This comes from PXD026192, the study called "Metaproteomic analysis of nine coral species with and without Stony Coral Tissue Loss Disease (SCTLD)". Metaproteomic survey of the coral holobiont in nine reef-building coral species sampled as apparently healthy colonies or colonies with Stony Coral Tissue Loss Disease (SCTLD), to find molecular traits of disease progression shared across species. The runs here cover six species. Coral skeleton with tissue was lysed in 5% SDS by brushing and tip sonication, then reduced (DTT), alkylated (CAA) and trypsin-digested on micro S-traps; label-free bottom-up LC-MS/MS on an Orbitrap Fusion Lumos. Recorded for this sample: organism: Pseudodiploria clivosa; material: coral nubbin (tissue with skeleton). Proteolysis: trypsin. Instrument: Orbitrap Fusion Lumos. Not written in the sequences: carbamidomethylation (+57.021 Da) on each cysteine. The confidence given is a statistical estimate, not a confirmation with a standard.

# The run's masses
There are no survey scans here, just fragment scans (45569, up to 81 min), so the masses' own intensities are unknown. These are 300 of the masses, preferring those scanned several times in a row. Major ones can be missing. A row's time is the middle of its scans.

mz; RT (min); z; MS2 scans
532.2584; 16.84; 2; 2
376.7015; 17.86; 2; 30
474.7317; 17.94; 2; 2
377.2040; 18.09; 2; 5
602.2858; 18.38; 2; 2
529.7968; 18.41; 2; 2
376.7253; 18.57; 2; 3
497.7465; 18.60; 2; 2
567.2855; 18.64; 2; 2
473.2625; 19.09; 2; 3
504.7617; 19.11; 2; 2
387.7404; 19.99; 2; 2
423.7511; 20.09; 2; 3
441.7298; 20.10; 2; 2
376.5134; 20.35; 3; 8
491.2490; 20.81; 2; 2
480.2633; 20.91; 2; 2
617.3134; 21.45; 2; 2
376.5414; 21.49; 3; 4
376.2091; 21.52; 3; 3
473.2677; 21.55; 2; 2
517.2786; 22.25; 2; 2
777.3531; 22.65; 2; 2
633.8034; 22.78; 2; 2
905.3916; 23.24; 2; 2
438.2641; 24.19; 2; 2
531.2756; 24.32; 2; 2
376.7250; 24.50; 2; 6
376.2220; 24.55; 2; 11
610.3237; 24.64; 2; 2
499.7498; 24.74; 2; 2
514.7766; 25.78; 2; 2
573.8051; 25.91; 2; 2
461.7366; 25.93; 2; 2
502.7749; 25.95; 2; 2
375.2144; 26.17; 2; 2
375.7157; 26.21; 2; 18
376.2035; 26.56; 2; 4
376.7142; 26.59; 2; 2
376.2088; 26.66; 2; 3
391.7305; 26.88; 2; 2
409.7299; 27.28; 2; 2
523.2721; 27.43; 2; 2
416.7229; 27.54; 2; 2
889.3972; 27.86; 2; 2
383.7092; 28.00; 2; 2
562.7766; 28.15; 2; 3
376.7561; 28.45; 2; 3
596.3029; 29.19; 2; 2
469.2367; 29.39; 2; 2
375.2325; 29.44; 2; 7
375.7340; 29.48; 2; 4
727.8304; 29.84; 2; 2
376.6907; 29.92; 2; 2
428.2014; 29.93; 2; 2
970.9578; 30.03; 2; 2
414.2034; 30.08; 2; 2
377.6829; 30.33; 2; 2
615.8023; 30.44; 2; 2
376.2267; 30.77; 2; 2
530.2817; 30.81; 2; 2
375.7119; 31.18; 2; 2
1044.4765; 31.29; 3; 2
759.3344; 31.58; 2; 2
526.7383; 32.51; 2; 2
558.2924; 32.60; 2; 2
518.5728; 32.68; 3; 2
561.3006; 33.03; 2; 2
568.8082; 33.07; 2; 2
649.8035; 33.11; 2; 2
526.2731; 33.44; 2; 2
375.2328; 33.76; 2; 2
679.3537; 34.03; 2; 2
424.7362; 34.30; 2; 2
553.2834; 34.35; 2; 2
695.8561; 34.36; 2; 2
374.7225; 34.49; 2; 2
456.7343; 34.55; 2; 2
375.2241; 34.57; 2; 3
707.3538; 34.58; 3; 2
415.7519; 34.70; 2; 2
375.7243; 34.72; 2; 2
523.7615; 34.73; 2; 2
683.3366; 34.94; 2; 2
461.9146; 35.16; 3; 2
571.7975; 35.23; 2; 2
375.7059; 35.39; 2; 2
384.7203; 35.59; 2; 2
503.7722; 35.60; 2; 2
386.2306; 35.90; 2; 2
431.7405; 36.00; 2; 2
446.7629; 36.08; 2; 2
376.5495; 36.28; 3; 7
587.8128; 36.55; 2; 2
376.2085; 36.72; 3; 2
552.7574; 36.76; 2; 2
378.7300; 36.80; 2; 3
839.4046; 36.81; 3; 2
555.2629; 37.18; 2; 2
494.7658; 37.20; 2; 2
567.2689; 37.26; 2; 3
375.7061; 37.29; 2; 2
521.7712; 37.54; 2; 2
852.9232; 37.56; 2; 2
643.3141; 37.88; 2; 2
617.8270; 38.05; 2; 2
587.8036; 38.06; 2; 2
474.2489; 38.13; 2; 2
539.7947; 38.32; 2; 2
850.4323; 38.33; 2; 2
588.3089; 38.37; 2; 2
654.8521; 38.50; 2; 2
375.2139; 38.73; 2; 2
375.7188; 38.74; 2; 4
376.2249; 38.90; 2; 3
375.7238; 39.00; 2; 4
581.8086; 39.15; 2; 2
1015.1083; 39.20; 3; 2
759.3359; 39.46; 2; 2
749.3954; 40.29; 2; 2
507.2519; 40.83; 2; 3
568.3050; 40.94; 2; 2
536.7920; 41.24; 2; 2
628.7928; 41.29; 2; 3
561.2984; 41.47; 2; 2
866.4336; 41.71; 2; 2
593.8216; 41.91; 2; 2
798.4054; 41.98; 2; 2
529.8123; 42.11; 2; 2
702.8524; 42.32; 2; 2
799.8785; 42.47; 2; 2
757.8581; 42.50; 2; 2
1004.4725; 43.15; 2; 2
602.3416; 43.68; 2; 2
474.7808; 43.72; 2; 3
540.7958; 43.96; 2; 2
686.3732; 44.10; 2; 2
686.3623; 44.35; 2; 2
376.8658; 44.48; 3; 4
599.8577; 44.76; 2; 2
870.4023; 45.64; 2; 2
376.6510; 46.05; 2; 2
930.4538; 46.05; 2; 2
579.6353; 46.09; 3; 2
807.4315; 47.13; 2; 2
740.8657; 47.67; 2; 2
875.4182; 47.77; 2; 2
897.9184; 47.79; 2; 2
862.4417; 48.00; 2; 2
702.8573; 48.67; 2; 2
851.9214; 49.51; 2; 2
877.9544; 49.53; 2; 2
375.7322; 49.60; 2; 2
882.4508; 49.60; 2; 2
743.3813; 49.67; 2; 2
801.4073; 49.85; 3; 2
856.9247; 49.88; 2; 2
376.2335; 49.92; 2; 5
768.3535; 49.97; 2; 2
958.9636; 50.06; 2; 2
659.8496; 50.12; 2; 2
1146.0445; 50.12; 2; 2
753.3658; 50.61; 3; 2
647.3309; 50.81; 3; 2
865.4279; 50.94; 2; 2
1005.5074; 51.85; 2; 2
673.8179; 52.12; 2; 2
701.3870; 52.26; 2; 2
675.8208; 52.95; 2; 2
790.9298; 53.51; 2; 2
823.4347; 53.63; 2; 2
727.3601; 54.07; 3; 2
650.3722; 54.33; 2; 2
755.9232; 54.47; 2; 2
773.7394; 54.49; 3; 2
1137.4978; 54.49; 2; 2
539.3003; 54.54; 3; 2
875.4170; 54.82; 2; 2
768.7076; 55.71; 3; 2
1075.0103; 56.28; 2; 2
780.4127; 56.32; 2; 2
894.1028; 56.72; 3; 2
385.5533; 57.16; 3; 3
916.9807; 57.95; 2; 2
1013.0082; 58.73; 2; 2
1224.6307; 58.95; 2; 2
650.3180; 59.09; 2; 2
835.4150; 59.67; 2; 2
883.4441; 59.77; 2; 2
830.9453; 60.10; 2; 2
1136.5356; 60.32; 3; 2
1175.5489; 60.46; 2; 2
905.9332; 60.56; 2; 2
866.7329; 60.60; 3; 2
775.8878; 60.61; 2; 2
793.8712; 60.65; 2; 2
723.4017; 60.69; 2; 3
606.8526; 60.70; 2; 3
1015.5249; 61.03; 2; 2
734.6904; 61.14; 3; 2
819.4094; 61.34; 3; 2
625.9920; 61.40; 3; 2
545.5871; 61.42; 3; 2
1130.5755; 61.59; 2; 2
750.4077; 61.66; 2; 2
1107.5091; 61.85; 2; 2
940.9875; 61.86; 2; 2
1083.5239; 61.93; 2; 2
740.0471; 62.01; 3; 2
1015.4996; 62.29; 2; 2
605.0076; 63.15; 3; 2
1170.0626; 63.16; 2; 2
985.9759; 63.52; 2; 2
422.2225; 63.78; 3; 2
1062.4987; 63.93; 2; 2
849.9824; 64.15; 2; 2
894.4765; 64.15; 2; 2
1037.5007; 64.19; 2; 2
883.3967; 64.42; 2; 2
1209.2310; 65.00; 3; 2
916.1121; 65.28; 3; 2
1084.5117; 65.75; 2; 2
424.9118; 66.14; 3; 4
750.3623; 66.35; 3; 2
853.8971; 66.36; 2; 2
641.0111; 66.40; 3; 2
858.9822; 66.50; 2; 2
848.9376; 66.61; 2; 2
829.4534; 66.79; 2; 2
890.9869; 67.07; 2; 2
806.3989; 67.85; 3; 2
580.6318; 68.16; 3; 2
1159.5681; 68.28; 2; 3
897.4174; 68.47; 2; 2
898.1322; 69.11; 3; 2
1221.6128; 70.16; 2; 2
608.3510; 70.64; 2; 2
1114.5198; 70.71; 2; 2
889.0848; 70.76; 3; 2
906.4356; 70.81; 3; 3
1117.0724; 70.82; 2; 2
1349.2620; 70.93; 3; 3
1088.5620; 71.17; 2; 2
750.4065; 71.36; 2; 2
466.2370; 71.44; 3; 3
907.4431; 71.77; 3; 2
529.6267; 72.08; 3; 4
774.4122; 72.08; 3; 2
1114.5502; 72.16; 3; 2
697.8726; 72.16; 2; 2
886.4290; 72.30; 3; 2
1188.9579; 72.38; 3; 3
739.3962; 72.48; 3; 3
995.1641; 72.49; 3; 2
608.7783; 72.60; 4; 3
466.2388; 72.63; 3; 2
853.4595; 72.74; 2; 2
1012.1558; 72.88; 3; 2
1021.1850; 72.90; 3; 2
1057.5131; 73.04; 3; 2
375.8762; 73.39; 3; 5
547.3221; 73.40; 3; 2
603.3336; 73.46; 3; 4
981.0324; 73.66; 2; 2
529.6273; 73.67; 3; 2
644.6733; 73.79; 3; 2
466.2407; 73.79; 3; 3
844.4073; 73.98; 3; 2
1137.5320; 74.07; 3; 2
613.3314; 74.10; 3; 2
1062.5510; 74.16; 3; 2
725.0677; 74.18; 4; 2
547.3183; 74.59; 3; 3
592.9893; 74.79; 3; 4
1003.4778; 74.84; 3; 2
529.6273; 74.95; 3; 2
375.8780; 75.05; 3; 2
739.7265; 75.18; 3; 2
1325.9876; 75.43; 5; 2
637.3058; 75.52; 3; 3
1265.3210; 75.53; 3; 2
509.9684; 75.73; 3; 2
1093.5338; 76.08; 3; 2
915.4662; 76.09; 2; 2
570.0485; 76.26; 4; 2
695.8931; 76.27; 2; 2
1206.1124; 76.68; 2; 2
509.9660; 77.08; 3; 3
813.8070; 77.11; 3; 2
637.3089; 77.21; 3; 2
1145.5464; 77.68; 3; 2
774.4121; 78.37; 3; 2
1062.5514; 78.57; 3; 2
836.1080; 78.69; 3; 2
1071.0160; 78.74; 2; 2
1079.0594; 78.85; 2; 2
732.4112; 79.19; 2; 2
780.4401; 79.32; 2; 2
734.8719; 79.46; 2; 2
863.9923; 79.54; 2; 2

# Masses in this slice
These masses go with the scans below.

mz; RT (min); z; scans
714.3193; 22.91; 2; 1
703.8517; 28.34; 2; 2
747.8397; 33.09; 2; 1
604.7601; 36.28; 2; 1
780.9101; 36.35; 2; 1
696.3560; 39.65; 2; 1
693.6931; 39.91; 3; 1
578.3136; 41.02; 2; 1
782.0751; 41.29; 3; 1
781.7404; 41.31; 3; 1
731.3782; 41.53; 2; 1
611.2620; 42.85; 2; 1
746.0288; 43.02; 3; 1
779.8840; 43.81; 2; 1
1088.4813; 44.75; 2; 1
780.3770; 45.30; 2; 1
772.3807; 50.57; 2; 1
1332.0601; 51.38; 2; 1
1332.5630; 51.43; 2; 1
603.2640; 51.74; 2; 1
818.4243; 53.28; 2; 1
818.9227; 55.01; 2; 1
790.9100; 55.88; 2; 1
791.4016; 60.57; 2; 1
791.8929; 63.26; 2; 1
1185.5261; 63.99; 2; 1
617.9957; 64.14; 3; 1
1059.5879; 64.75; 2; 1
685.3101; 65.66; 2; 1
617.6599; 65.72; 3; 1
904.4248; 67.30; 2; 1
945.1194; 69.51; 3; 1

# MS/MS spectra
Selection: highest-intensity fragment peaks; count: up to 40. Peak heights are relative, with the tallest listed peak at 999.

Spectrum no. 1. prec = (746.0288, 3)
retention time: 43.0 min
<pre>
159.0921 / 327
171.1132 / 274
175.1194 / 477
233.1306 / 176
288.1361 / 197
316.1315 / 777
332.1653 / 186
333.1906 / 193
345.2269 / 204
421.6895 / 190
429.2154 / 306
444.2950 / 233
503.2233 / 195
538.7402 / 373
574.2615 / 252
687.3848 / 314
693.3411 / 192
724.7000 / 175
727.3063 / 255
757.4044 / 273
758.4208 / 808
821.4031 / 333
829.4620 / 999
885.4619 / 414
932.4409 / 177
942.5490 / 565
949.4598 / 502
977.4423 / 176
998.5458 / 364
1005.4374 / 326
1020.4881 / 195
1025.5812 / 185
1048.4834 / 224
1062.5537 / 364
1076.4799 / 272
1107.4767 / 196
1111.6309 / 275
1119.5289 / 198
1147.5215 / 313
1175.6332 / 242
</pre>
Interpretation: ADRDEASPYAAM(ox)LAAQDVAVR
Est. probability: 0.99
Peak assignments: 171.1132 is internal VA, 175.1194 is y1, 332.1653 is internal PYA, 345.2269 is y3, 421.6895 is b8++, 444.2950 is y4, 503.2233 is b9++, 538.7402 is b10++, 574.2615 is b11++, 687.3848 is y6, 724.7000 is prec-CH4SO+++, 727.3063 is b7-H2O, 758.4208 is y7, 829.4620 is y8, 942.5490 is y9, 977.4423 is a9, 1005.4374 is b9, 1025.5812 is y10-CH4SO, 1048.4834 is a10, 1076.4799 is b10, 1147.5215 is b11

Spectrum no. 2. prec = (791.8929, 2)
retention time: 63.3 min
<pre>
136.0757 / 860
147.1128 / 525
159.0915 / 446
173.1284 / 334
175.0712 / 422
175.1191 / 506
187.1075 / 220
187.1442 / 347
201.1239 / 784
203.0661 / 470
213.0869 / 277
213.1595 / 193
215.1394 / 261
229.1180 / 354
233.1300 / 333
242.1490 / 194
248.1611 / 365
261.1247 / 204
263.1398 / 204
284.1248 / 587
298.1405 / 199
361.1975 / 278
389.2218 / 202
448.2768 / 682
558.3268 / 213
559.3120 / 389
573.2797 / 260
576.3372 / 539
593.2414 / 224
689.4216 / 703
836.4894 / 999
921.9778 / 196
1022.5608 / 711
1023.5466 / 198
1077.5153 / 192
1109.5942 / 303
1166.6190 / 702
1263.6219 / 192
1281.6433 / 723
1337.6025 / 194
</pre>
Interpretation: N(deam)SVN(deam)GSWFIQSLTK
Est. probability: 0.98
Peak assignments: 147.1128 is y1, 159.0915 is imm. W, 173.1284 is internal SL-CO, 175.0712 is a2, 187.1075 is internal SV, 187.1442 is internal LT-CO, 201.1239 is internal SL, 203.0661 is b2, 215.1394 is internal LT, 242.1490 is internal IQ, 248.1611 is y2, 284.1248 is b3-H2O, 448.2768 is y4, 558.3268 is y5-H2O, 559.3120 is y5-NH3, 576.3372 is y5, 689.4216 is y6, 836.4894 is y7, 1022.5608 is y8, 1109.5942 is y9, 1166.6190 is y10, 1263.6219 is y11-H2O, 1281.6433 is y11

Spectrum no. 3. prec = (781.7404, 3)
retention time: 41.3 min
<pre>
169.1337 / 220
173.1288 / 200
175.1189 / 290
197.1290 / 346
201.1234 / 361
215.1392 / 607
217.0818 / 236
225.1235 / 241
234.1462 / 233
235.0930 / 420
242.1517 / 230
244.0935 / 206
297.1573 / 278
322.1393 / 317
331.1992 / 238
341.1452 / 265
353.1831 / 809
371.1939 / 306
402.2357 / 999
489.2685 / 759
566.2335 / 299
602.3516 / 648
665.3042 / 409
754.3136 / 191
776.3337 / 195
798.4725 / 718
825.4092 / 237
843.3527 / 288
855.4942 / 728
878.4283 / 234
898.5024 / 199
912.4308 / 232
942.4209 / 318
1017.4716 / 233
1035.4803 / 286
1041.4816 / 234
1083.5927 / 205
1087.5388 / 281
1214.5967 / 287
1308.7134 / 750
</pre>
Interpretation: Q(deam)LQVNEGHQPGADLGPVISPASK
Est. probability: 0.40
Not ruled out: QLQ(deam)VNEGHQPGADLGPVISPASK (prob. 0.35); QLQVN(deam)EGHQPGADLGPVISPASK (prob. 0.10); anything else (prob. 0.15)
Peak assignments under the best match: 169.1337 is internal PV-CO, 173.1288 is internal IS-CO, 197.1290 is internal PV, 201.1234 is internal IS, 215.1392 is a2, 225.1235 is b2-H2O, 234.1462 is y2, 242.1517 is internal LQ, 244.0935 is internal NE, 341.1452 is internal PGAD, 353.1831 is b3-H2O, 371.1939 is b3, 402.2357 is y4, 489.2685 is y5, 602.3516 is y6, 798.4725 is y8, 855.4942 is y9, 1017.4716 is b9-H2O, 1035.4803 is b9, 1083.5927 is y11, 1308.7134 is y14

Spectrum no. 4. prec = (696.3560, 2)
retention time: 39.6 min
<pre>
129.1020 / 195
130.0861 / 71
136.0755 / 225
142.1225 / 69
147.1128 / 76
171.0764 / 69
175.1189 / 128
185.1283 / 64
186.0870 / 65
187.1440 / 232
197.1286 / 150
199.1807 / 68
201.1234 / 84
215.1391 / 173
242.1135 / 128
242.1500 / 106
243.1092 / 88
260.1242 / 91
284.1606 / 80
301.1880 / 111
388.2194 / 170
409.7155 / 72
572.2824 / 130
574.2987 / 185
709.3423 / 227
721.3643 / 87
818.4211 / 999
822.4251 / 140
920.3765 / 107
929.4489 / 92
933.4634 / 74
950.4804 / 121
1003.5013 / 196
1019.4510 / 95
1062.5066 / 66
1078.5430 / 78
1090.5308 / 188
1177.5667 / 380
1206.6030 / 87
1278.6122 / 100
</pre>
Interpretation: LTSSGQPFWSGPK
Est. probability: 0.99
Peak assignments: 129.1020 is y1-H2O, 130.0861 is y1-NH3, 147.1128 is y1, 186.0870 is internal GQ, 187.1440 is a2, 197.1286 is b2-H2O, 215.1391 is b2, 242.1135 is internal SGP, 284.1606 is b3-H2O, 301.1880 is y3, 388.2194 is y4, 409.7155 is y7++, 574.2987 is y5, 721.3643 is y6, 818.4211 is y7, 929.4489 is y8-NH3, 1003.5013 is y9, 1090.5308 is y10, 1177.5667 is y11, 1278.6122 is y12

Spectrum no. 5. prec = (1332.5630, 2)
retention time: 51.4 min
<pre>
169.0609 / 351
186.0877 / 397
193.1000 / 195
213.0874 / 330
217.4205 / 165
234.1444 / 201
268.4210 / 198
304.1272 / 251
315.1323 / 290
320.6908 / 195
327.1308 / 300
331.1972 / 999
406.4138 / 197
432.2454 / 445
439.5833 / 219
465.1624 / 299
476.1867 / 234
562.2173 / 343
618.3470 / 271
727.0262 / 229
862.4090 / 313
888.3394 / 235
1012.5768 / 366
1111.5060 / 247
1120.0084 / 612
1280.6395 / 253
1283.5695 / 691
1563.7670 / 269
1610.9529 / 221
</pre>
Interpretation: GQEGYDPDFDEESTMVEDSVTPSK at M+2
Est. probability: 0.90
Peak assignments: 169.0609 is b2-NH3, 186.0877 is b2, 234.1444 is y2, 315.1323 is b3, 331.1972 is y3, 432.2454 is y4, 465.1624 is internal EGYD, 618.3470 is y6, 862.4090 is y8

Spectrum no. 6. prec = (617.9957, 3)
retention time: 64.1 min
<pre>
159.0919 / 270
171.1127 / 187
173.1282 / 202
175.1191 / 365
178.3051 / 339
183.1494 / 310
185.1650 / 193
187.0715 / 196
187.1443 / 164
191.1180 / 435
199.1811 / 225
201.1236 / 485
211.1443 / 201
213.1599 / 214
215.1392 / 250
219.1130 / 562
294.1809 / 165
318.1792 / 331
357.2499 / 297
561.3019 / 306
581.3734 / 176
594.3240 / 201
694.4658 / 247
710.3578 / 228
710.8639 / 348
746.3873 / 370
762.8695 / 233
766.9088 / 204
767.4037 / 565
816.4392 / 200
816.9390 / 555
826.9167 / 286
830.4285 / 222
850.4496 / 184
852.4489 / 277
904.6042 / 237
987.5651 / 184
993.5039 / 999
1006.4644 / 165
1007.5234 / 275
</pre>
Interpretation: FAVLEVAREDEFSPLK at M+2
Est. probability: 0.65
Not ruled out: anything else (prob. 0.35)
Peak assignments: 191.1180 is a2, 219.1130 is b2, 318.1792 is b3, 357.2499 is y3, 710.3578 is y12++, 710.8639 is y12++ isotope, 766.9088 is y13++, 767.4037 is y13++ isotope, 816.4392 is y14++, 816.9390 is y14++ isotope, 852.4489 is b15++

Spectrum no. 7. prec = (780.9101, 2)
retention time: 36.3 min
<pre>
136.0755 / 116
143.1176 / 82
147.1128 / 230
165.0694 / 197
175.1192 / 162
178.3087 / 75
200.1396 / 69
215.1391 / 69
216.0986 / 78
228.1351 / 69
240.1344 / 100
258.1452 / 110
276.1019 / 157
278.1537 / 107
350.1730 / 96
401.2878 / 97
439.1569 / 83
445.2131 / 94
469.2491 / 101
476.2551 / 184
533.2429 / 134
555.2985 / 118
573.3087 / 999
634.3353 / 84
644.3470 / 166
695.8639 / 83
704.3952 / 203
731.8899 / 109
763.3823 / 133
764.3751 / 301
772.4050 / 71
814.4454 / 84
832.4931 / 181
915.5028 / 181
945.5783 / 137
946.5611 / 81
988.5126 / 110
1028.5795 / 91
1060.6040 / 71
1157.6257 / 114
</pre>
Interpretation: M(ox)QKEISALAPPTMK
Est. probability: 0.99
Peak assignments: 147.1128 is y1, 240.1344 is internal KE-H2O, 258.1452 is internal KE, 276.1019 is b2, 278.1537 is y2, 476.2551 is y4, 533.2429 is b4, 555.2985 is y5-H2O, 573.3087 is y5, 644.3470 is y6, 772.4050 is prec-NH3++, 915.5028 is y9, 988.5126 is b9, 1028.5795 is y10, 1157.6257 is y11

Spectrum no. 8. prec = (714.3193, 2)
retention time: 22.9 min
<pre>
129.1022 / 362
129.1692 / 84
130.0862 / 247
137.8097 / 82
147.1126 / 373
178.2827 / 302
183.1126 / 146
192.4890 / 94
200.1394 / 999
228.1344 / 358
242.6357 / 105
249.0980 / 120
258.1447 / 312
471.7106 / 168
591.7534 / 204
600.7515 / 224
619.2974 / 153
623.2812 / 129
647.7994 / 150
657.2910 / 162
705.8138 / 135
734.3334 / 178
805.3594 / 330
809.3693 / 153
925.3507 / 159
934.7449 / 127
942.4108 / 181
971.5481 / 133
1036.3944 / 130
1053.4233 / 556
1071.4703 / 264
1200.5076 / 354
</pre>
Interpretation: NIEEHAN(deam)EDVEK
Est. probability: 0.98
Peak assignments: 129.1022 is y1-H2O, 130.0862 is y1-NH3, 147.1126 is y1, 200.1394 is a2, 228.1344 is b2, 258.1447 is y2-H2O, 471.7106 is y8++, 591.7534 is y10-H2O++, 600.7515 is y10++, 619.2974 is y5, 623.2812 is b5, 657.2910 is y11++, 705.8138 is prec-NH3++, 734.3334 is y6, 805.3594 is y7, 942.4108 is y8, 1036.3944 is b9-NH3, 1053.4233 is b9, 1071.4703 is y9, 1200.5076 is y10

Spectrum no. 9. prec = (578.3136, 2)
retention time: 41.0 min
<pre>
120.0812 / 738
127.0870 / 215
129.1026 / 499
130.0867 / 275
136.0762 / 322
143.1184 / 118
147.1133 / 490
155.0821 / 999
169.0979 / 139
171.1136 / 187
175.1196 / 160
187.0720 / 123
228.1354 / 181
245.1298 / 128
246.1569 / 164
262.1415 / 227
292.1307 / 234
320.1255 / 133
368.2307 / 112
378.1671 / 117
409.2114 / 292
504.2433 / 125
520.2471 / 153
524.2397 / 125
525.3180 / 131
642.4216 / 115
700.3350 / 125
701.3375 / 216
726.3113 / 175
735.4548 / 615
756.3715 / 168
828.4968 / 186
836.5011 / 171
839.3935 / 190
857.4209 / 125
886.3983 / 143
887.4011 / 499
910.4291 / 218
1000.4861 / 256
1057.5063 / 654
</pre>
Interpretation: N(deam)GFTPLHIGAK
Est. probability: 0.75
Not ruled out: anything else (prob. 0.25)
Peak assignments: 120.0812 is imm. F, 129.1026 is y1-H2O, 130.0867 is y1-NH3, 147.1133 is y1, 292.1307 is a3, 320.1255 is b3, 368.2307 is y7++, 525.3180 is y5, 735.4548 is y7, 836.5011 is y8

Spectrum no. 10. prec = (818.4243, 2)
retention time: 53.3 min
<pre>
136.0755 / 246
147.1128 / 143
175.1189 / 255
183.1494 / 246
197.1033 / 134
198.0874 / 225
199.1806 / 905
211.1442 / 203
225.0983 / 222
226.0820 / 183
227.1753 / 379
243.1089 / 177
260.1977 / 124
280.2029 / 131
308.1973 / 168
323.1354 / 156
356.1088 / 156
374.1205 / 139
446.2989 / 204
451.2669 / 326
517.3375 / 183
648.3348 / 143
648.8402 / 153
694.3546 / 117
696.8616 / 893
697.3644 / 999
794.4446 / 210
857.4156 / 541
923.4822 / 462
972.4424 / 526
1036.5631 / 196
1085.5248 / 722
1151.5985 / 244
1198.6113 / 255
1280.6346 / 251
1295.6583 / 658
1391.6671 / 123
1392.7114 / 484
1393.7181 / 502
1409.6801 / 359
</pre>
Interpretation: IIEEDIENYASVIK
Est. probability: 0.90
Peak assignments: 136.0755 is imm. Y, 147.1128 is y1, 199.1806 is a2, 227.1753 is b2, 260.1977 is y2, 356.1088 is internal EED-H2O, 374.1205 is internal EED, 446.2989 is y4, 517.3375 is y5, 794.4446 is y7, 923.4822 is y8, 1036.5631 is y9, 1151.5985 is y10, 1280.6346 is y11, 1391.6671 is y12-H2O, 1409.6801 is y12

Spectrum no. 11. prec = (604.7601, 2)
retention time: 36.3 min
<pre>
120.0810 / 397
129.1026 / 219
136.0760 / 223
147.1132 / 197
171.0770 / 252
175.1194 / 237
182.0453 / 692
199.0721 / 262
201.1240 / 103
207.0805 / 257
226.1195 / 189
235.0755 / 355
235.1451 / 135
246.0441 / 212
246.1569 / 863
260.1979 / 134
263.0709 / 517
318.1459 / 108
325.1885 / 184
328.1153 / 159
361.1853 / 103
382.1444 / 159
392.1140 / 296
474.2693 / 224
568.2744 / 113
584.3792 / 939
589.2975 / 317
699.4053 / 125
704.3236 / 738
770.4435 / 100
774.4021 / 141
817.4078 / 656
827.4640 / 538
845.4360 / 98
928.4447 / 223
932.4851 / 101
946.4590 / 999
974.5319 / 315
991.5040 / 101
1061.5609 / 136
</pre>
Interpretation: DM(ox)ELN(deam)DLN(deam)AR
Est. probability: 0.99
Peak assignments: 175.1194 is y1, 199.0721 is b2-CH4SO, 235.0755 is a2, 246.1569 is y2, 263.0709 is b2, 328.1153 is b3-CH4SO, 361.1853 is y3, 392.1140 is b3, 474.2693 is y4, 589.2975 is y5, 704.3236 is y6, 817.4078 is y7, 928.4447 is y8-H2O, 946.4590 is y8

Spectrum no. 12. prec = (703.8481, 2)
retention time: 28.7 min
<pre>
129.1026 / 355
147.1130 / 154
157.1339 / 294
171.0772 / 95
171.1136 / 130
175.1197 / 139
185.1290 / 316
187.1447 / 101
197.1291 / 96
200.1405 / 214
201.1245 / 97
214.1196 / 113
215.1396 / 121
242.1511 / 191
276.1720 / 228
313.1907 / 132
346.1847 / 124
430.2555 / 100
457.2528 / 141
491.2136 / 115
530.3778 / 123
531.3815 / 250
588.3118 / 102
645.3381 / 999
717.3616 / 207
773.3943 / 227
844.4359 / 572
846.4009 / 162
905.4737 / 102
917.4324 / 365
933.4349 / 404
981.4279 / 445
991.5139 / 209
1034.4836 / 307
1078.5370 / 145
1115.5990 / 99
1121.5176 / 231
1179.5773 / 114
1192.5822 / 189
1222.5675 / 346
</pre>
Interpretation: ALTSTSEEELGNR
Est. probability: 0.90
Peak assignments: 157.1339 is a2, 175.1197 is y1, 185.1290 is b2, 346.1847 is y3, 588.3118 is y5, 717.3616 is y6, 846.4009 is y7, 933.4349 is y8, 1034.4836 is y9, 1121.5176 is y10, 1222.5675 is y11

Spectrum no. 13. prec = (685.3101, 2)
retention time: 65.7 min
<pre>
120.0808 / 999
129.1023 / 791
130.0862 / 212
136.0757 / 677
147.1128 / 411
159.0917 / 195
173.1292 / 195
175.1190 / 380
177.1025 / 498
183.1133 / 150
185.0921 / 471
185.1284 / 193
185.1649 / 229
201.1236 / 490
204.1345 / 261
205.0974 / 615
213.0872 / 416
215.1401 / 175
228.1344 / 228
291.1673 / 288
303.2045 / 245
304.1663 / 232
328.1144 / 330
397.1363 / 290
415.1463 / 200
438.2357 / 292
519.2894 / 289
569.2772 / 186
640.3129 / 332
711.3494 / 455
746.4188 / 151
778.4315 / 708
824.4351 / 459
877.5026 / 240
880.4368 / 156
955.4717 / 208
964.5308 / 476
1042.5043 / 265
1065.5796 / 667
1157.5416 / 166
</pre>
Interpretation: DPDSMLAAMFSGK
Est. probability: 0.99
Peak assignments: 120.0808 is imm. F, 129.1023 is y1-H2O, 130.0862 is y1-NH3, 147.1128 is y1, 185.0921 is a2, 185.1284 is internal LA, 204.1345 is y2, 213.0872 is b2, 291.1673 is y3, 328.1144 is b3, 397.1363 is b4-H2O, 415.1463 is b4, 438.2357 is y4, 569.2772 is y5, 640.3129 is y6, 711.3494 is y7, 824.4351 is y8, 955.4717 is y9, 1042.5043 is y10, 1157.5416 is y11

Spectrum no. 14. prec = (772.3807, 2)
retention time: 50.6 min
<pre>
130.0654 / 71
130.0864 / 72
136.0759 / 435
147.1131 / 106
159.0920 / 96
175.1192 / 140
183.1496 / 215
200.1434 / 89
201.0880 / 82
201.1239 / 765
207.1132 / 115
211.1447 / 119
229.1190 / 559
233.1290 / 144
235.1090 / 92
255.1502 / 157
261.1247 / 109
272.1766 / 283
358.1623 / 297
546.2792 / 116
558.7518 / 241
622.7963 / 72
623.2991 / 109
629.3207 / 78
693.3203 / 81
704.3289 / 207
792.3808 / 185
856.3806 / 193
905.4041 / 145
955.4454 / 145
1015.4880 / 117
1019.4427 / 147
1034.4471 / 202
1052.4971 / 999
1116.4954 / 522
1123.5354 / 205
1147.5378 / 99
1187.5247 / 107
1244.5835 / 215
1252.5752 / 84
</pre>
Interpretation: WLPLESNPDVMN(deam)K
Est. probability: 0.90
Peak assignments: 130.0864 is y1-NH3, 147.1131 is y1, 159.0920 is imm. W, 272.1766 is a2, 622.7963 is y11++, 623.2991 is y11++ isotope, 704.3289 is y6, 905.4041 is y8, 1034.4471 is y9, 1052.4971 is b9, 1147.5378 is y10, 1244.5835 is y11

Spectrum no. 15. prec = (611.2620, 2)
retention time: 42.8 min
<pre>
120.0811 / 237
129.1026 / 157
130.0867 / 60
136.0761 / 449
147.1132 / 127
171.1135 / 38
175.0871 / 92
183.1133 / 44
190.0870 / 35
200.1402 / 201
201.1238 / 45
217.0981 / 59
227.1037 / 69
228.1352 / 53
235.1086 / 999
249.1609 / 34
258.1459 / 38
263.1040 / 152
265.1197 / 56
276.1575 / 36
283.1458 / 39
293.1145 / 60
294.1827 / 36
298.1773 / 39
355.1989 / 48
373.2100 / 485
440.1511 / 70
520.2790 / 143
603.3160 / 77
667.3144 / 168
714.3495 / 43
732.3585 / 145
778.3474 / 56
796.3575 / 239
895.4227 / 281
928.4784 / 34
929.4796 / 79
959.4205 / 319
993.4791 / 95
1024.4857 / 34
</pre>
Interpretation: DFYEM(ox)FPEK
Est. probability: 0.99
Peak assignments: 120.0811 is imm. F, 129.1026 is y1-H2O, 130.0867 is y1-NH3, 136.0761 is imm. Y, 147.1132 is y1, 227.1037 is internal PE, 235.1086 is a2, 258.1459 is y2-H2O, 263.1040 is b2, 265.1197 is internal YE-CO, 276.1575 is y2, 293.1145 is internal YE, 355.1989 is y3-H2O, 373.2100 is y3, 440.1511 is internal YEM(ox), 520.2790 is y4, 603.3160 is y5-CH4SO, 667.3144 is y5, 732.3585 is y6-CH4SO, 778.3474 is y6-H2O, 796.3575 is y6, 895.4227 is y7-CH4SO, 959.4205 is y7

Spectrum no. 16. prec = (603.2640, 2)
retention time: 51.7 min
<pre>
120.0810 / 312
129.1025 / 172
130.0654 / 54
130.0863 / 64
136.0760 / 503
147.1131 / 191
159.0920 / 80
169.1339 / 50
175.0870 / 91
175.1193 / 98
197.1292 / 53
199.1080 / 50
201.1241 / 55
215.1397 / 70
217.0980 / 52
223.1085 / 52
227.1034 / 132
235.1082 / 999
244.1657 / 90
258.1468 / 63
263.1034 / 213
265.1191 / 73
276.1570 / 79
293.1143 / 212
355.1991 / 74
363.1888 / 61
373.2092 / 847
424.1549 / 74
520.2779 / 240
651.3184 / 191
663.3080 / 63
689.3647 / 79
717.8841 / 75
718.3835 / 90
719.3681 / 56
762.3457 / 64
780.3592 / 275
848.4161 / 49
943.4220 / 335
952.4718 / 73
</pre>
Relative to scan 15, the neutral mass is about 16.00 Da lighter. Recurring here: that scan's b2, y1, y2, y3 and y4. Moved by the same mass: scan 15's y5 to 651.3184, y6 to 780.3592, y7 to 943.4220.
Interpretation: DFYEMFPEK
Est. probability: 0.99
Peak assignments: 120.0810 is imm. F, 129.1025 is y1-H2O, 130.0863 is y1-NH3, 136.0760 is imm. Y, 147.1131 is y1, 199.1080 is internal PE-CO, 227.1034 is internal PE, 235.1082 is a2, 258.1468 is y2-H2O, 263.1034 is b2, 265.1191 is internal YE-CO, 276.1570 is y2, 293.1143 is internal YE, 355.1991 is y3-H2O, 373.2092 is y3, 424.1549 is internal YEM, 520.2779 is y4, 651.3184 is y5, 762.3457 is y6-H2O, 780.3592 is y6, 943.4220 is y7

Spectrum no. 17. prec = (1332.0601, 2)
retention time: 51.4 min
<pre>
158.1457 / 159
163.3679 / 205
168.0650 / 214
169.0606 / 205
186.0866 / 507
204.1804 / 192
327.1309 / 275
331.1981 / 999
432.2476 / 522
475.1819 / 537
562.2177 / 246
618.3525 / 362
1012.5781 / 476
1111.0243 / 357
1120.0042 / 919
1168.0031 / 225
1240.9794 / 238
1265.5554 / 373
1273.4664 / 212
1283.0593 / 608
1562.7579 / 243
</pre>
Interpretation: GQEGYDPDFDEESTMVEDSVTPSK at M+1
Est. probability: 0.60
Not ruled out: anything else (prob. 0.40)
Peak assignments: 169.0606 is b2-NH3, 186.0866 is b2, 331.1981 is y3, 432.2476 is y4, 475.1819 is internal DPDF, 618.3525 is y6

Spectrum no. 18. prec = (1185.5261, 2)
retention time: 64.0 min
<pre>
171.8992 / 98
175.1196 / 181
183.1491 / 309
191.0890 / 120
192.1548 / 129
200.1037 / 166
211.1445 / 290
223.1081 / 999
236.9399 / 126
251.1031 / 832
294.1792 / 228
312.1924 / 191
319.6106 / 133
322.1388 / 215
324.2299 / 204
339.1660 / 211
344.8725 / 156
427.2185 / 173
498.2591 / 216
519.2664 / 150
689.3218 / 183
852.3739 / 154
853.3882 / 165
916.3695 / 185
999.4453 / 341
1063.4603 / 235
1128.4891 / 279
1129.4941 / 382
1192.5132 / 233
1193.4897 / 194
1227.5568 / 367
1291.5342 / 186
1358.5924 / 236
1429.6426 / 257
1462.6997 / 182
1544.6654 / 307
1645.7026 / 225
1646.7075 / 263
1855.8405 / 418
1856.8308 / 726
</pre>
Interpretation: SYAQPLTDAMVEFYSM(ox)SQER at M+1
Est. probability: 0.65
Not ruled out: anything else (prob. 0.35)
Peak assignments: 175.1196 is y1, 223.1081 is a2, 251.1031 is b2, 312.1924 is internal PLT, 322.1388 is b3, 427.2185 is internal PLTD, 498.2591 is internal PLTDA, 689.3218 is y6-CH4SO, 916.3695 is y7, 1063.4603 is y8, 1192.5132 is y9, 1429.6426 is y12-CH4SO, 1544.6654 is y13-CH4SO

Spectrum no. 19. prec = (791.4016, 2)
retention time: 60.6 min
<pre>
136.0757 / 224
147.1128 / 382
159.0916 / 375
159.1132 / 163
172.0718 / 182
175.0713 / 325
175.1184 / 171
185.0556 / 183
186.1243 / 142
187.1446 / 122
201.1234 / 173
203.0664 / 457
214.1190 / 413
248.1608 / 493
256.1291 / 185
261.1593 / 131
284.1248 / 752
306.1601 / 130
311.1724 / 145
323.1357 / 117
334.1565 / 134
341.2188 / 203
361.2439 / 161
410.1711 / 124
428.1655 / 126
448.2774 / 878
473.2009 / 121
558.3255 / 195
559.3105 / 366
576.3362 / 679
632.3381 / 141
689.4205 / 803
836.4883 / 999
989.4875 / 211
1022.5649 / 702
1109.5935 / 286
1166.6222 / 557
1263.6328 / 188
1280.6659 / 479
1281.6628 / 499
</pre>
Compared with scan 2, the neutral mass is about 0.98 Da lighter. The peaks in common include scan 2's y2, y4, y5, y6, y7, y8, y9 and y10. Moved by the same mass: that scan's y11 to 1280.6659.
Interpretation: N(deam)SVNGSWFIQSLTK
Est. probability: 0.98
Peak assignments: 147.1128 is y1, 159.0916 is imm. W, 172.0718 is internal NG, 175.0713 is a2, 185.0556 is b2-H2O, 186.1243 is internal VN-CO, 201.1234 is internal SL, 203.0664 is b2, 214.1190 is internal VN, 248.1608 is y2, 261.1593 is internal FI, 284.1248 is b3-H2O, 306.1601 is internal WF-CO, 334.1565 is internal WF, 361.2439 is y3, 448.2774 is y4, 473.2009 is b5, 558.3255 is y5-H2O, 559.3105 is y5-NH3, 576.3362 is y5, 689.4205 is y6, 836.4883 is y7, 1022.5649 is y8, 1109.5935 is y9, 1166.6222 is y10, 1263.6328 is y11-NH3, 1280.6659 is y11, 1281.6628 is y11 isotope

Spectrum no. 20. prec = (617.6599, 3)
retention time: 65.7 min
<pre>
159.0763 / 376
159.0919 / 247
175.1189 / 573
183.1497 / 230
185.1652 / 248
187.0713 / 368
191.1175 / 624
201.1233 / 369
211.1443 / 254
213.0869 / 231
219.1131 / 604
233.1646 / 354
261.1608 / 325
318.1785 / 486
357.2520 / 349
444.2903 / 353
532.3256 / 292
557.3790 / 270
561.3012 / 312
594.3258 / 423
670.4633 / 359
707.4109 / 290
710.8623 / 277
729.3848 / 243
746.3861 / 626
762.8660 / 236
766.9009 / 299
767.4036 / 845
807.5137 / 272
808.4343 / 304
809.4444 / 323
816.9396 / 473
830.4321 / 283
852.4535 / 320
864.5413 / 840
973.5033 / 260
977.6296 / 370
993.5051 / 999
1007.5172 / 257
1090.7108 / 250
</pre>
Interpretation: FAVLEVAREDEFSPLK at M+1
Est. probability: 0.55
Not ruled out: anything else (prob. 0.45)
Peak assignments: 191.1175 is a2, 219.1131 is b2, 318.1785 is b3, 357.2520 is y3, 444.2903 is y4, 766.9009 is y13++, 767.4036 is y13++ isotope

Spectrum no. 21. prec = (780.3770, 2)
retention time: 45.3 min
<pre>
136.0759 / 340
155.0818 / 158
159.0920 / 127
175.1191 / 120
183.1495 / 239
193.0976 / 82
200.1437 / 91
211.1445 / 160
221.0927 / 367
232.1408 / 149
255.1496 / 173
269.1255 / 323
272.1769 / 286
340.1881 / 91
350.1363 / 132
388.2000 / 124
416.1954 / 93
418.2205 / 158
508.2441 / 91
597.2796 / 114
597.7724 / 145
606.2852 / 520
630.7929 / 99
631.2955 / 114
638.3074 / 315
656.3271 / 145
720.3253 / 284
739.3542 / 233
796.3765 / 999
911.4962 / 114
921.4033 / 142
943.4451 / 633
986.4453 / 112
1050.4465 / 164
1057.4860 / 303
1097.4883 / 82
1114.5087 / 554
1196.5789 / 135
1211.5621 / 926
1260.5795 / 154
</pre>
Compared with scan 14, the neutral mass is about 15.99 Da heavier. Moved by the same mass, divided by the ion's charge: scan 14's y6 to 720.3253, y8 to 921.4033, y9 to 1050.4465, y11 to 1260.5795, y11++ to 630.7929.
Interpretation: WLPLESNPDVM(ox)N(deam)K
Est. probability: 0.80
Not ruled out: anything else (prob. 0.20)
Peak assignments: 159.0920 is imm. W, 272.1769 is a2, 508.2441 is y4, 630.7929 is y11++, 631.2955 is y11++ isotope, 656.3271 is y6-CH4SO, 720.3253 is y6, 921.4033 is y8, 986.4453 is y9-CH4SO, 1050.4465 is y9, 1196.5789 is y11-CH4SO, 1260.5795 is y11

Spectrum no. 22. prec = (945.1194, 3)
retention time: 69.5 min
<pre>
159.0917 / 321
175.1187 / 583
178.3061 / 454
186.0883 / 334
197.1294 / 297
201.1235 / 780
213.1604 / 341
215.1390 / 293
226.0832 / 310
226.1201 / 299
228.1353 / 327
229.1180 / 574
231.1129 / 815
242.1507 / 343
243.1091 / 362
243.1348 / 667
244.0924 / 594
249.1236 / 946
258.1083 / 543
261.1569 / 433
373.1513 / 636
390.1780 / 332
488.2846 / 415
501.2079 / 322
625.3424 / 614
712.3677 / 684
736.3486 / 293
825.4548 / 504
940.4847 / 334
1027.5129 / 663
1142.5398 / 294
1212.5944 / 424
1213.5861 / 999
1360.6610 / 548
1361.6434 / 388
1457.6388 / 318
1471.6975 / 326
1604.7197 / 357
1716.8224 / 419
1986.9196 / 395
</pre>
Interpretation: EFNQEGALEVLDQFAN(deam)SDLSHVQNK
Est. probability: 0.85
Not ruled out: anything else (prob. 0.15)
Peak assignments: 201.1235 is internal LS, 213.1604 is internal VL, 215.1390 is internal LE-CO, 228.1353 is internal VQ, 229.1180 is internal EV, 242.1507 is internal GAL, 243.1091 is internal NQ, 243.1348 is internal LE, 244.0924 is internal DQ, 249.1236 is a2, 258.1083 is internal QE, 261.1569 is y2, 373.1513 is b3-H2O, 390.1780 is internal FNQ, 488.2846 is y4, 501.2079 is b4-H2O, 625.3424 is y5, 712.3677 is y6, 736.3486 is y13-NH3++, 825.4548 is y7, 940.4847 is y8, 1027.5129 is y9, 1142.5398 is y10, 1212.5944 is b11-H2O, 1213.5861 is y11, 1360.6610 is y12, 1471.6975 is y13-NH3, 1716.8224 is y15

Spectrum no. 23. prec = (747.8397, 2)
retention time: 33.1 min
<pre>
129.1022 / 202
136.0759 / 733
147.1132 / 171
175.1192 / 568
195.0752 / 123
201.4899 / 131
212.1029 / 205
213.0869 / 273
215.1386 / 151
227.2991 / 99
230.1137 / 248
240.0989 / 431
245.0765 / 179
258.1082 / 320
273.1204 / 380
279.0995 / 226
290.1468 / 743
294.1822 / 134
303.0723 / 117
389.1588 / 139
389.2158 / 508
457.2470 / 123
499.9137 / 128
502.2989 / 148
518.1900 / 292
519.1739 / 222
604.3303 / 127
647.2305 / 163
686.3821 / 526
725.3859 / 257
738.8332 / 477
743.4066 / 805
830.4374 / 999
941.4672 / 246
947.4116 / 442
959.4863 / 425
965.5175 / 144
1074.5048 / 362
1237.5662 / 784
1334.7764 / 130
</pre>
Interpretation: QEYDESGPSIVN(deam)R
Est. probability: 0.99
Peak assignments: 136.0759 is imm. Y, 175.1192 is y1, 230.1137 is a2, 240.0989 is b2-H2O, 245.0765 is internal DE, 258.1082 is b2, 273.1204 is y2-NH3, 279.0995 is internal YD, 290.1468 is y2, 389.2158 is y3, 502.2989 is y4, 518.1900 is b4-H2O, 519.1739 is b4-NH3, 647.2305 is b5-H2O, 686.3821 is y6, 725.3859 is y7-H2O, 738.8332 is prec-H2O++, 743.4066 is y7, 830.4374 is y8, 941.4672 is y9-H2O, 959.4863 is y9, 1074.5048 is y10, 1237.5662 is y11

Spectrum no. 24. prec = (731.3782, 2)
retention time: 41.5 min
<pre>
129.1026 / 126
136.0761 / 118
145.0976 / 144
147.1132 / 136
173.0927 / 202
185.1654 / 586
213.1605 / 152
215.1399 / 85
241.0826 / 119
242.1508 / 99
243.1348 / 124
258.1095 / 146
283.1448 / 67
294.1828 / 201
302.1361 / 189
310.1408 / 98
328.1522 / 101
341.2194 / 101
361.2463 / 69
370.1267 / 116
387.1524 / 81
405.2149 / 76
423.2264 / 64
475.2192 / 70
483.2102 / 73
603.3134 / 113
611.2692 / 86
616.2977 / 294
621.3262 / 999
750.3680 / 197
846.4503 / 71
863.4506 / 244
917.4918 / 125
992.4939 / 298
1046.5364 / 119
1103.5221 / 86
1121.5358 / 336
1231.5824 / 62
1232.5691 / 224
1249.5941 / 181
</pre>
Interpretation: VVDGVELLVN(deam)M(ox)EK
Est. probability: 0.70
Not ruled out: VLQNVDQELFEK (prob. 0.05); anything else (prob. 0.25)
Peak assignments under the best match: 129.1026 is y1-H2O, 147.1132 is y1, 423.2264 is y7-H2O++, 750.3680 is y6, 863.4506 is y7, 992.4939 is y8

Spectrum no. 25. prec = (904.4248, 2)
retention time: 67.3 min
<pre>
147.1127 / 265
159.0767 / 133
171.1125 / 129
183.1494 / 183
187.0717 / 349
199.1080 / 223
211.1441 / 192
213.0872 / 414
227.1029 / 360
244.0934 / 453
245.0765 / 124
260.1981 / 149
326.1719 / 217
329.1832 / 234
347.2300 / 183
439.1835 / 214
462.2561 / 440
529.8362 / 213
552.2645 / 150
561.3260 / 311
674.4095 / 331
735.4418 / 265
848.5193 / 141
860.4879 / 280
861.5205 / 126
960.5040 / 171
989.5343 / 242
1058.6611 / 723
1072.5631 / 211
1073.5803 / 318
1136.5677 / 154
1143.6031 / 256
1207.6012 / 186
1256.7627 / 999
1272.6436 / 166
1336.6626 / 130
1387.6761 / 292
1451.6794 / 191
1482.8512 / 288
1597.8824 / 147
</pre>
Interpretation: GEGLDEAM(ox)EWLVDSLK
Est. probability: 0.99
Peak assignments: 147.1127 is y1, 159.0767 is a2, 187.0717 is b2, 244.0934 is b3, 260.1981 is y2, 347.2300 is y3, 462.2561 is y4, 561.3260 is y5, 674.4095 is y6, 860.4879 is y7, 989.5343 is y8, 1072.5631 is y9-CH4SO, 1136.5677 is y9, 1143.6031 is y10-CH4SO, 1207.6012 is y10, 1272.6436 is y11-CH4SO, 1336.6626 is y11, 1387.6761 is y12-CH4SO, 1451.6794 is y12

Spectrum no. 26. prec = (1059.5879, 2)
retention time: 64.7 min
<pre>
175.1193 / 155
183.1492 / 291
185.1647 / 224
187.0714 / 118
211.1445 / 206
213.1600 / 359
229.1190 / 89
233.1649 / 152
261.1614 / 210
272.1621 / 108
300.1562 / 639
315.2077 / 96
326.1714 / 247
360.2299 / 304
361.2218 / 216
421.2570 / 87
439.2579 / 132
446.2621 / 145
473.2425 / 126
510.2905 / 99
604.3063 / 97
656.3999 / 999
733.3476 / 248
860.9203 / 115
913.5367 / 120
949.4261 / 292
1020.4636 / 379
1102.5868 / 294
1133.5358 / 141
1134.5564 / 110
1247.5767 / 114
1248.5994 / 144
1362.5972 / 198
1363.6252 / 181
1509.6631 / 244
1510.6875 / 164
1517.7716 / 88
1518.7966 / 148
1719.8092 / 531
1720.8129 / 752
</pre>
Interpretation: VLFLQGGGTGQFSAVPLN(deam)LAK
Est. probability: 0.25
Not ruled out: anything else (prob. 0.75)
Peak assignments: 185.1647 is a2, 213.1600 is b2, 300.1562 is internal N(deam)LA, 326.1714 is internal PLN(deam), 360.2299 is b3, 439.2579 is internal PLN(deam)L, 446.2621 is y4, 510.2905 is internal PLN(deam)LA, 656.3999 is y6, 913.5367 is y9

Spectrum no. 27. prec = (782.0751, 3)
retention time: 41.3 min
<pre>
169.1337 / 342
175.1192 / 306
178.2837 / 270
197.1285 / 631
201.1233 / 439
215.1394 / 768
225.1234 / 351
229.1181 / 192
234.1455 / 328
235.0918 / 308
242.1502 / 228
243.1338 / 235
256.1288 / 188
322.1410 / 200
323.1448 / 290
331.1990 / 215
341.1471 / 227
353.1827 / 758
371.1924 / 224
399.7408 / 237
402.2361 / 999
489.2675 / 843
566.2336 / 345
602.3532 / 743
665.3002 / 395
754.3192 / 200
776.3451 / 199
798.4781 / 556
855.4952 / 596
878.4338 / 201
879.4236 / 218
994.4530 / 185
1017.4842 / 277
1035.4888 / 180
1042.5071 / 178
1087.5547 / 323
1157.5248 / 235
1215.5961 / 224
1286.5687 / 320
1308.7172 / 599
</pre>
Interpretation: Q(deam)LQVNEGHQPGADLGPVISPASK at M+1
Est. probability: 0.80
Not ruled out: QLQ(deam)VNEGHQPGADLGPVISPASK at M+1 (prob. 0.10); anything else (prob. 0.10)
Peak assignments under the best match: 169.1337 is internal PV-CO, 197.1285 is internal PV, 201.1233 is internal IS, 215.1394 is a2, 225.1234 is b2-H2O, 229.1181 is internal DL, 234.1455 is y2, 242.1502 is internal LQ, 243.1338 is b2, 256.1288 is internal SPA, 323.1448 is internal GHQ, 341.1471 is internal PGAD, 353.1827 is b3-H2O, 371.1924 is b3, 399.7408 is y8++, 402.2361 is y4, 489.2675 is y5, 602.3532 is y6, 798.4781 is y8, 855.4952 is y9, 1017.4842 is b9-H2O, 1035.4888 is b9, 1308.7172 is y14

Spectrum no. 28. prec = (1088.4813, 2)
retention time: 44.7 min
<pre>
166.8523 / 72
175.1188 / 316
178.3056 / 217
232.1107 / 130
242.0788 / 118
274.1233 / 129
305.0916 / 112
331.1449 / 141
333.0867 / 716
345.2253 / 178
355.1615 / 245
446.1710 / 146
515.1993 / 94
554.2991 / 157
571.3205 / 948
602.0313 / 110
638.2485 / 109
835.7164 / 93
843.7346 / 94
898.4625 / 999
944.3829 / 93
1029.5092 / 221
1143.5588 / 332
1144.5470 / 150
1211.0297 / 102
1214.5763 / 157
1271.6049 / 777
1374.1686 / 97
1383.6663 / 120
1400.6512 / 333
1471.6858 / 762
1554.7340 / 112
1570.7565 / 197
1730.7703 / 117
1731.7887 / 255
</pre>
Interpretation: N(deam)GCICVAEGANMPTQ(deam)PEAVR
Est. probability: 0.95
Peak assignments: 175.1188 is y1, 274.1233 is internal CI, 305.0916 is a3, 331.1449 is internal GCI, 333.0867 is b3, 345.2253 is y3, 446.1710 is b4, 554.2991 is y5-NH3, 571.3205 is y5, 898.4625 is y8, 1029.5092 is y9, 1214.5763 is y11, 1271.6049 is y12, 1400.6512 is y13, 1471.6858 is y14, 1570.7565 is y15, 1730.7703 is y16

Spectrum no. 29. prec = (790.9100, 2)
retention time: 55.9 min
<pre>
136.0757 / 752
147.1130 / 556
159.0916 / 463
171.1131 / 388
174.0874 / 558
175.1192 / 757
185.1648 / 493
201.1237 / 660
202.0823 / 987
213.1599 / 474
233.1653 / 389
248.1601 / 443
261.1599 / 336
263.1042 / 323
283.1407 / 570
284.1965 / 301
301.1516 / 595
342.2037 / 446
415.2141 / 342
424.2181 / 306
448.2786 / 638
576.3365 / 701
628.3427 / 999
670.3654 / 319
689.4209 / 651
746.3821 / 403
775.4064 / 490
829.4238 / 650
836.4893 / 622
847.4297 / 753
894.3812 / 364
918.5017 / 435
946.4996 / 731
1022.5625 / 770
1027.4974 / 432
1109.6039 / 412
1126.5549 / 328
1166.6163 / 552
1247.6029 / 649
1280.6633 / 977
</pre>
Against scan 19, this peptide measures about 0.98 Da lighter. The peaks in common include that scan's y4, y5, y6, y7, y8, y9, y10 and y11. Shifted by that mass: scan 19's b2 to 202.0823.
Interpretation: NSVNGSWFIQSLTK
Est. probability: 0.99
Peak assignments: 147.1130 is y1, 159.0916 is imm. W, 174.0874 is a2, 201.1237 is internal SL, 202.0823 is b2, 233.1653 is internal FI-CO, 248.1601 is y2, 261.1599 is internal FI, 283.1407 is b3-H2O, 301.1516 is b3, 448.2786 is y4, 576.3365 is y5, 689.4209 is y6, 836.4893 is y7, 1022.5625 is y8, 1109.6039 is y9, 1166.6163 is y10, 1280.6633 is y11

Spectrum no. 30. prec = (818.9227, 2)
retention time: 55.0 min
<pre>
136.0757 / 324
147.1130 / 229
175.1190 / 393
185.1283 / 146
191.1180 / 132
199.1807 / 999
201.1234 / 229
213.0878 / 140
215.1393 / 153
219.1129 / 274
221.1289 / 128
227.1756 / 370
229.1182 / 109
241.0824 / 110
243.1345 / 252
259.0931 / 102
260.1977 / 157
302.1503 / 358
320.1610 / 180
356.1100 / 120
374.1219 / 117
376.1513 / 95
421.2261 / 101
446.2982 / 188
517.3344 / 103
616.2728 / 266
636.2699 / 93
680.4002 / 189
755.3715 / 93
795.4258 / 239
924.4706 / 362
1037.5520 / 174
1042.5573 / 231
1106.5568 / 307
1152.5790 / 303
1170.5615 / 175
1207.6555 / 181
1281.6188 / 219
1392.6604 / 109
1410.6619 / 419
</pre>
Against scan 10, this peptide measures about 1.00 Da heavier. Recurring here: scan 10's b2, y1, y2, y4 and y5. Shifted by that mass: scan 10's y7 to 795.4258, y8 to 924.4706, y9 to 1037.5520, y10 to 1152.5790, y11 to 1281.6188.
Interpretation: IIEEDIEN(deam)YASVIK
Est. probability: 0.99
Peak assignments: 136.0757 is imm. Y, 147.1130 is y1, 199.1807 is a2, 201.1234 is internal DI-CO, 215.1393 is internal IE-CO, 227.1756 is b2, 229.1182 is internal DI, 241.0824 is internal EE-H2O, 243.1345 is internal IE, 259.0931 is internal EE, 260.1977 is y2, 356.1100 is internal EED-H2O, 374.1219 is internal EED, 446.2982 is y4, 517.3344 is y5, 680.4002 is y6, 795.4258 is y7, 924.4706 is y8, 1037.5520 is y9, 1152.5790 is y10, 1281.6188 is y11, 1392.6604 is y12-H2O, 1410.6619 is y12

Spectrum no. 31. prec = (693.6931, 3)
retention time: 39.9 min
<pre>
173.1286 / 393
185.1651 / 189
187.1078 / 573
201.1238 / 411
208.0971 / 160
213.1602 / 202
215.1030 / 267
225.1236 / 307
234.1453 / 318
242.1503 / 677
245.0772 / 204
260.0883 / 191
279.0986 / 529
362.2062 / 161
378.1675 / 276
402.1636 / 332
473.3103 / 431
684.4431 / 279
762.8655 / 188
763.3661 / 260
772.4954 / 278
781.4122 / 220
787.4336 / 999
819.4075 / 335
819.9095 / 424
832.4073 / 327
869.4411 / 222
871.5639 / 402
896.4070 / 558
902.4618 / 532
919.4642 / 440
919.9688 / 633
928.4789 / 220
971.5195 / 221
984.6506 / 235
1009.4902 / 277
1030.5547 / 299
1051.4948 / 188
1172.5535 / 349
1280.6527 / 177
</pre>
Interpretation: no peptide assigned

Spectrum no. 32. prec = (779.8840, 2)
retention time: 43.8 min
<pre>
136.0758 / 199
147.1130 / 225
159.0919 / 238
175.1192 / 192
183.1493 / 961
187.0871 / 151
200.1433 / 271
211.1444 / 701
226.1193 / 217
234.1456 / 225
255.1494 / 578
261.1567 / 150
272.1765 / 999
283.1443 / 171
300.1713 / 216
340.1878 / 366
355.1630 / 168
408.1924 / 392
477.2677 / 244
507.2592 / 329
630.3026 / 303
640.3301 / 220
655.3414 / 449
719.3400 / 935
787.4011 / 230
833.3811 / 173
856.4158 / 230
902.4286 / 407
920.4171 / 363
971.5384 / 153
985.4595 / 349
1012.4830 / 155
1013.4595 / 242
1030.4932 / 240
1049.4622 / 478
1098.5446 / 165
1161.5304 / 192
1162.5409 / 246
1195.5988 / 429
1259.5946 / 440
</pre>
Against scan 14, the neutral mass is about 15.01 Da heavier. The peaks in common include that scan's y1. Moved by the same mass: scan 14's y6 to 719.3400, y8 to 920.4171, y9 to 1049.4622, y10 to 1162.5409, y11 to 1259.5946.
Interpretation: WLPLESNPDVM(ox)NK
Est. probability: 0.99
Peak assignments: 147.1130 is y1, 159.0919 is imm. W, 183.1493 is internal LP-CO, 211.1444 is internal LP, 261.1567 is y2, 272.1765 is a2, 300.1713 is b2, 340.1878 is internal PLE, 408.1924 is y3, 507.2592 is y4, 630.3026 is y11++, 655.3414 is y6-CH4SO, 719.3400 is y6, 833.3811 is y7, 856.4158 is y8-CH4SO, 920.4171 is y8, 985.4595 is y9-CH4SO, 1049.4622 is y9, 1098.5446 is y10-CH4SO, 1162.5409 is y10, 1195.5988 is y11-CH4SO, 1259.5946 is y11

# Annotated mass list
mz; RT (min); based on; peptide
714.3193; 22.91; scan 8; NIEEHAN(deam)EDVEK
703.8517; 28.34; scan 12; ALTSTSEEELGNR
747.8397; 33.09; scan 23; QEYDESGPSIVN(deam)R
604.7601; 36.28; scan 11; DM(ox)ELN(deam)DLN(deam)AR
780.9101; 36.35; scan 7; M(ox)QKEISALAPPTMK
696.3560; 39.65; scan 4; LTSSGQPFWSGPK
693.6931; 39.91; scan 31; no label
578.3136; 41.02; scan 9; N(deam)GFTPLHIGAK (uncertain)
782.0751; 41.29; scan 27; Q(deam)LQVNEGHQPGADLGPVISPASK at M+1 (uncertain)
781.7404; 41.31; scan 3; Q(deam)LQVNEGHQPGADLGPVISPASK (uncertain)
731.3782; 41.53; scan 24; VVDGVELLVN(deam)M(ox)EK (uncertain)
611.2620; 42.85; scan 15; DFYEM(ox)FPEK
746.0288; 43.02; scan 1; ADRDEASPYAAM(ox)LAAQDVAVR
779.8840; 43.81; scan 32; WLPLESNPDVM(ox)NK
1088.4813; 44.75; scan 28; N(deam)GCICVAEGANMPTQ(deam)PEAVR
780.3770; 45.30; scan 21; WLPLESNPDVM(ox)N(deam)K (uncertain)
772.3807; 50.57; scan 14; WLPLESNPDVMN(deam)K
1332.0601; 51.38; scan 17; GQEGYDPDFDEESTMVEDSVTPSK at M+1 (uncertain)
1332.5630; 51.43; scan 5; GQEGYDPDFDEESTMVEDSVTPSK at M+2
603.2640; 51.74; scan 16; DFYEMFPEK
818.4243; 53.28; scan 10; IIEEDIENYASVIK
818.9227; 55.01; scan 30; IIEEDIEN(deam)YASVIK
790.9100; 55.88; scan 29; NSVNGSWFIQSLTK
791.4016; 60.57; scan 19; N(deam)SVNGSWFIQSLTK
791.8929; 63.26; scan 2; N(deam)SVN(deam)GSWFIQSLTK
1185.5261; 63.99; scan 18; SYAQPLTDAMVEFYSM(ox)SQER at M+1 (uncertain)
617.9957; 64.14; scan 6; FAVLEVAREDEFSPLK at M+2 (uncertain)
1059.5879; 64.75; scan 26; VLFLQGGGTGQFSAVPLN(deam)LAK (only a guess)
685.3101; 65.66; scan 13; DPDSMLAAMFSGK
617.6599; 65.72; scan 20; FAVLEVAREDEFSPLK at M+1 (uncertain)
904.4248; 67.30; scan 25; GEGLDEAM(ox)EWLVDSLK
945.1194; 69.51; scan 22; EFNQEGALEVLDQFAN(deam)SDLSHVQNK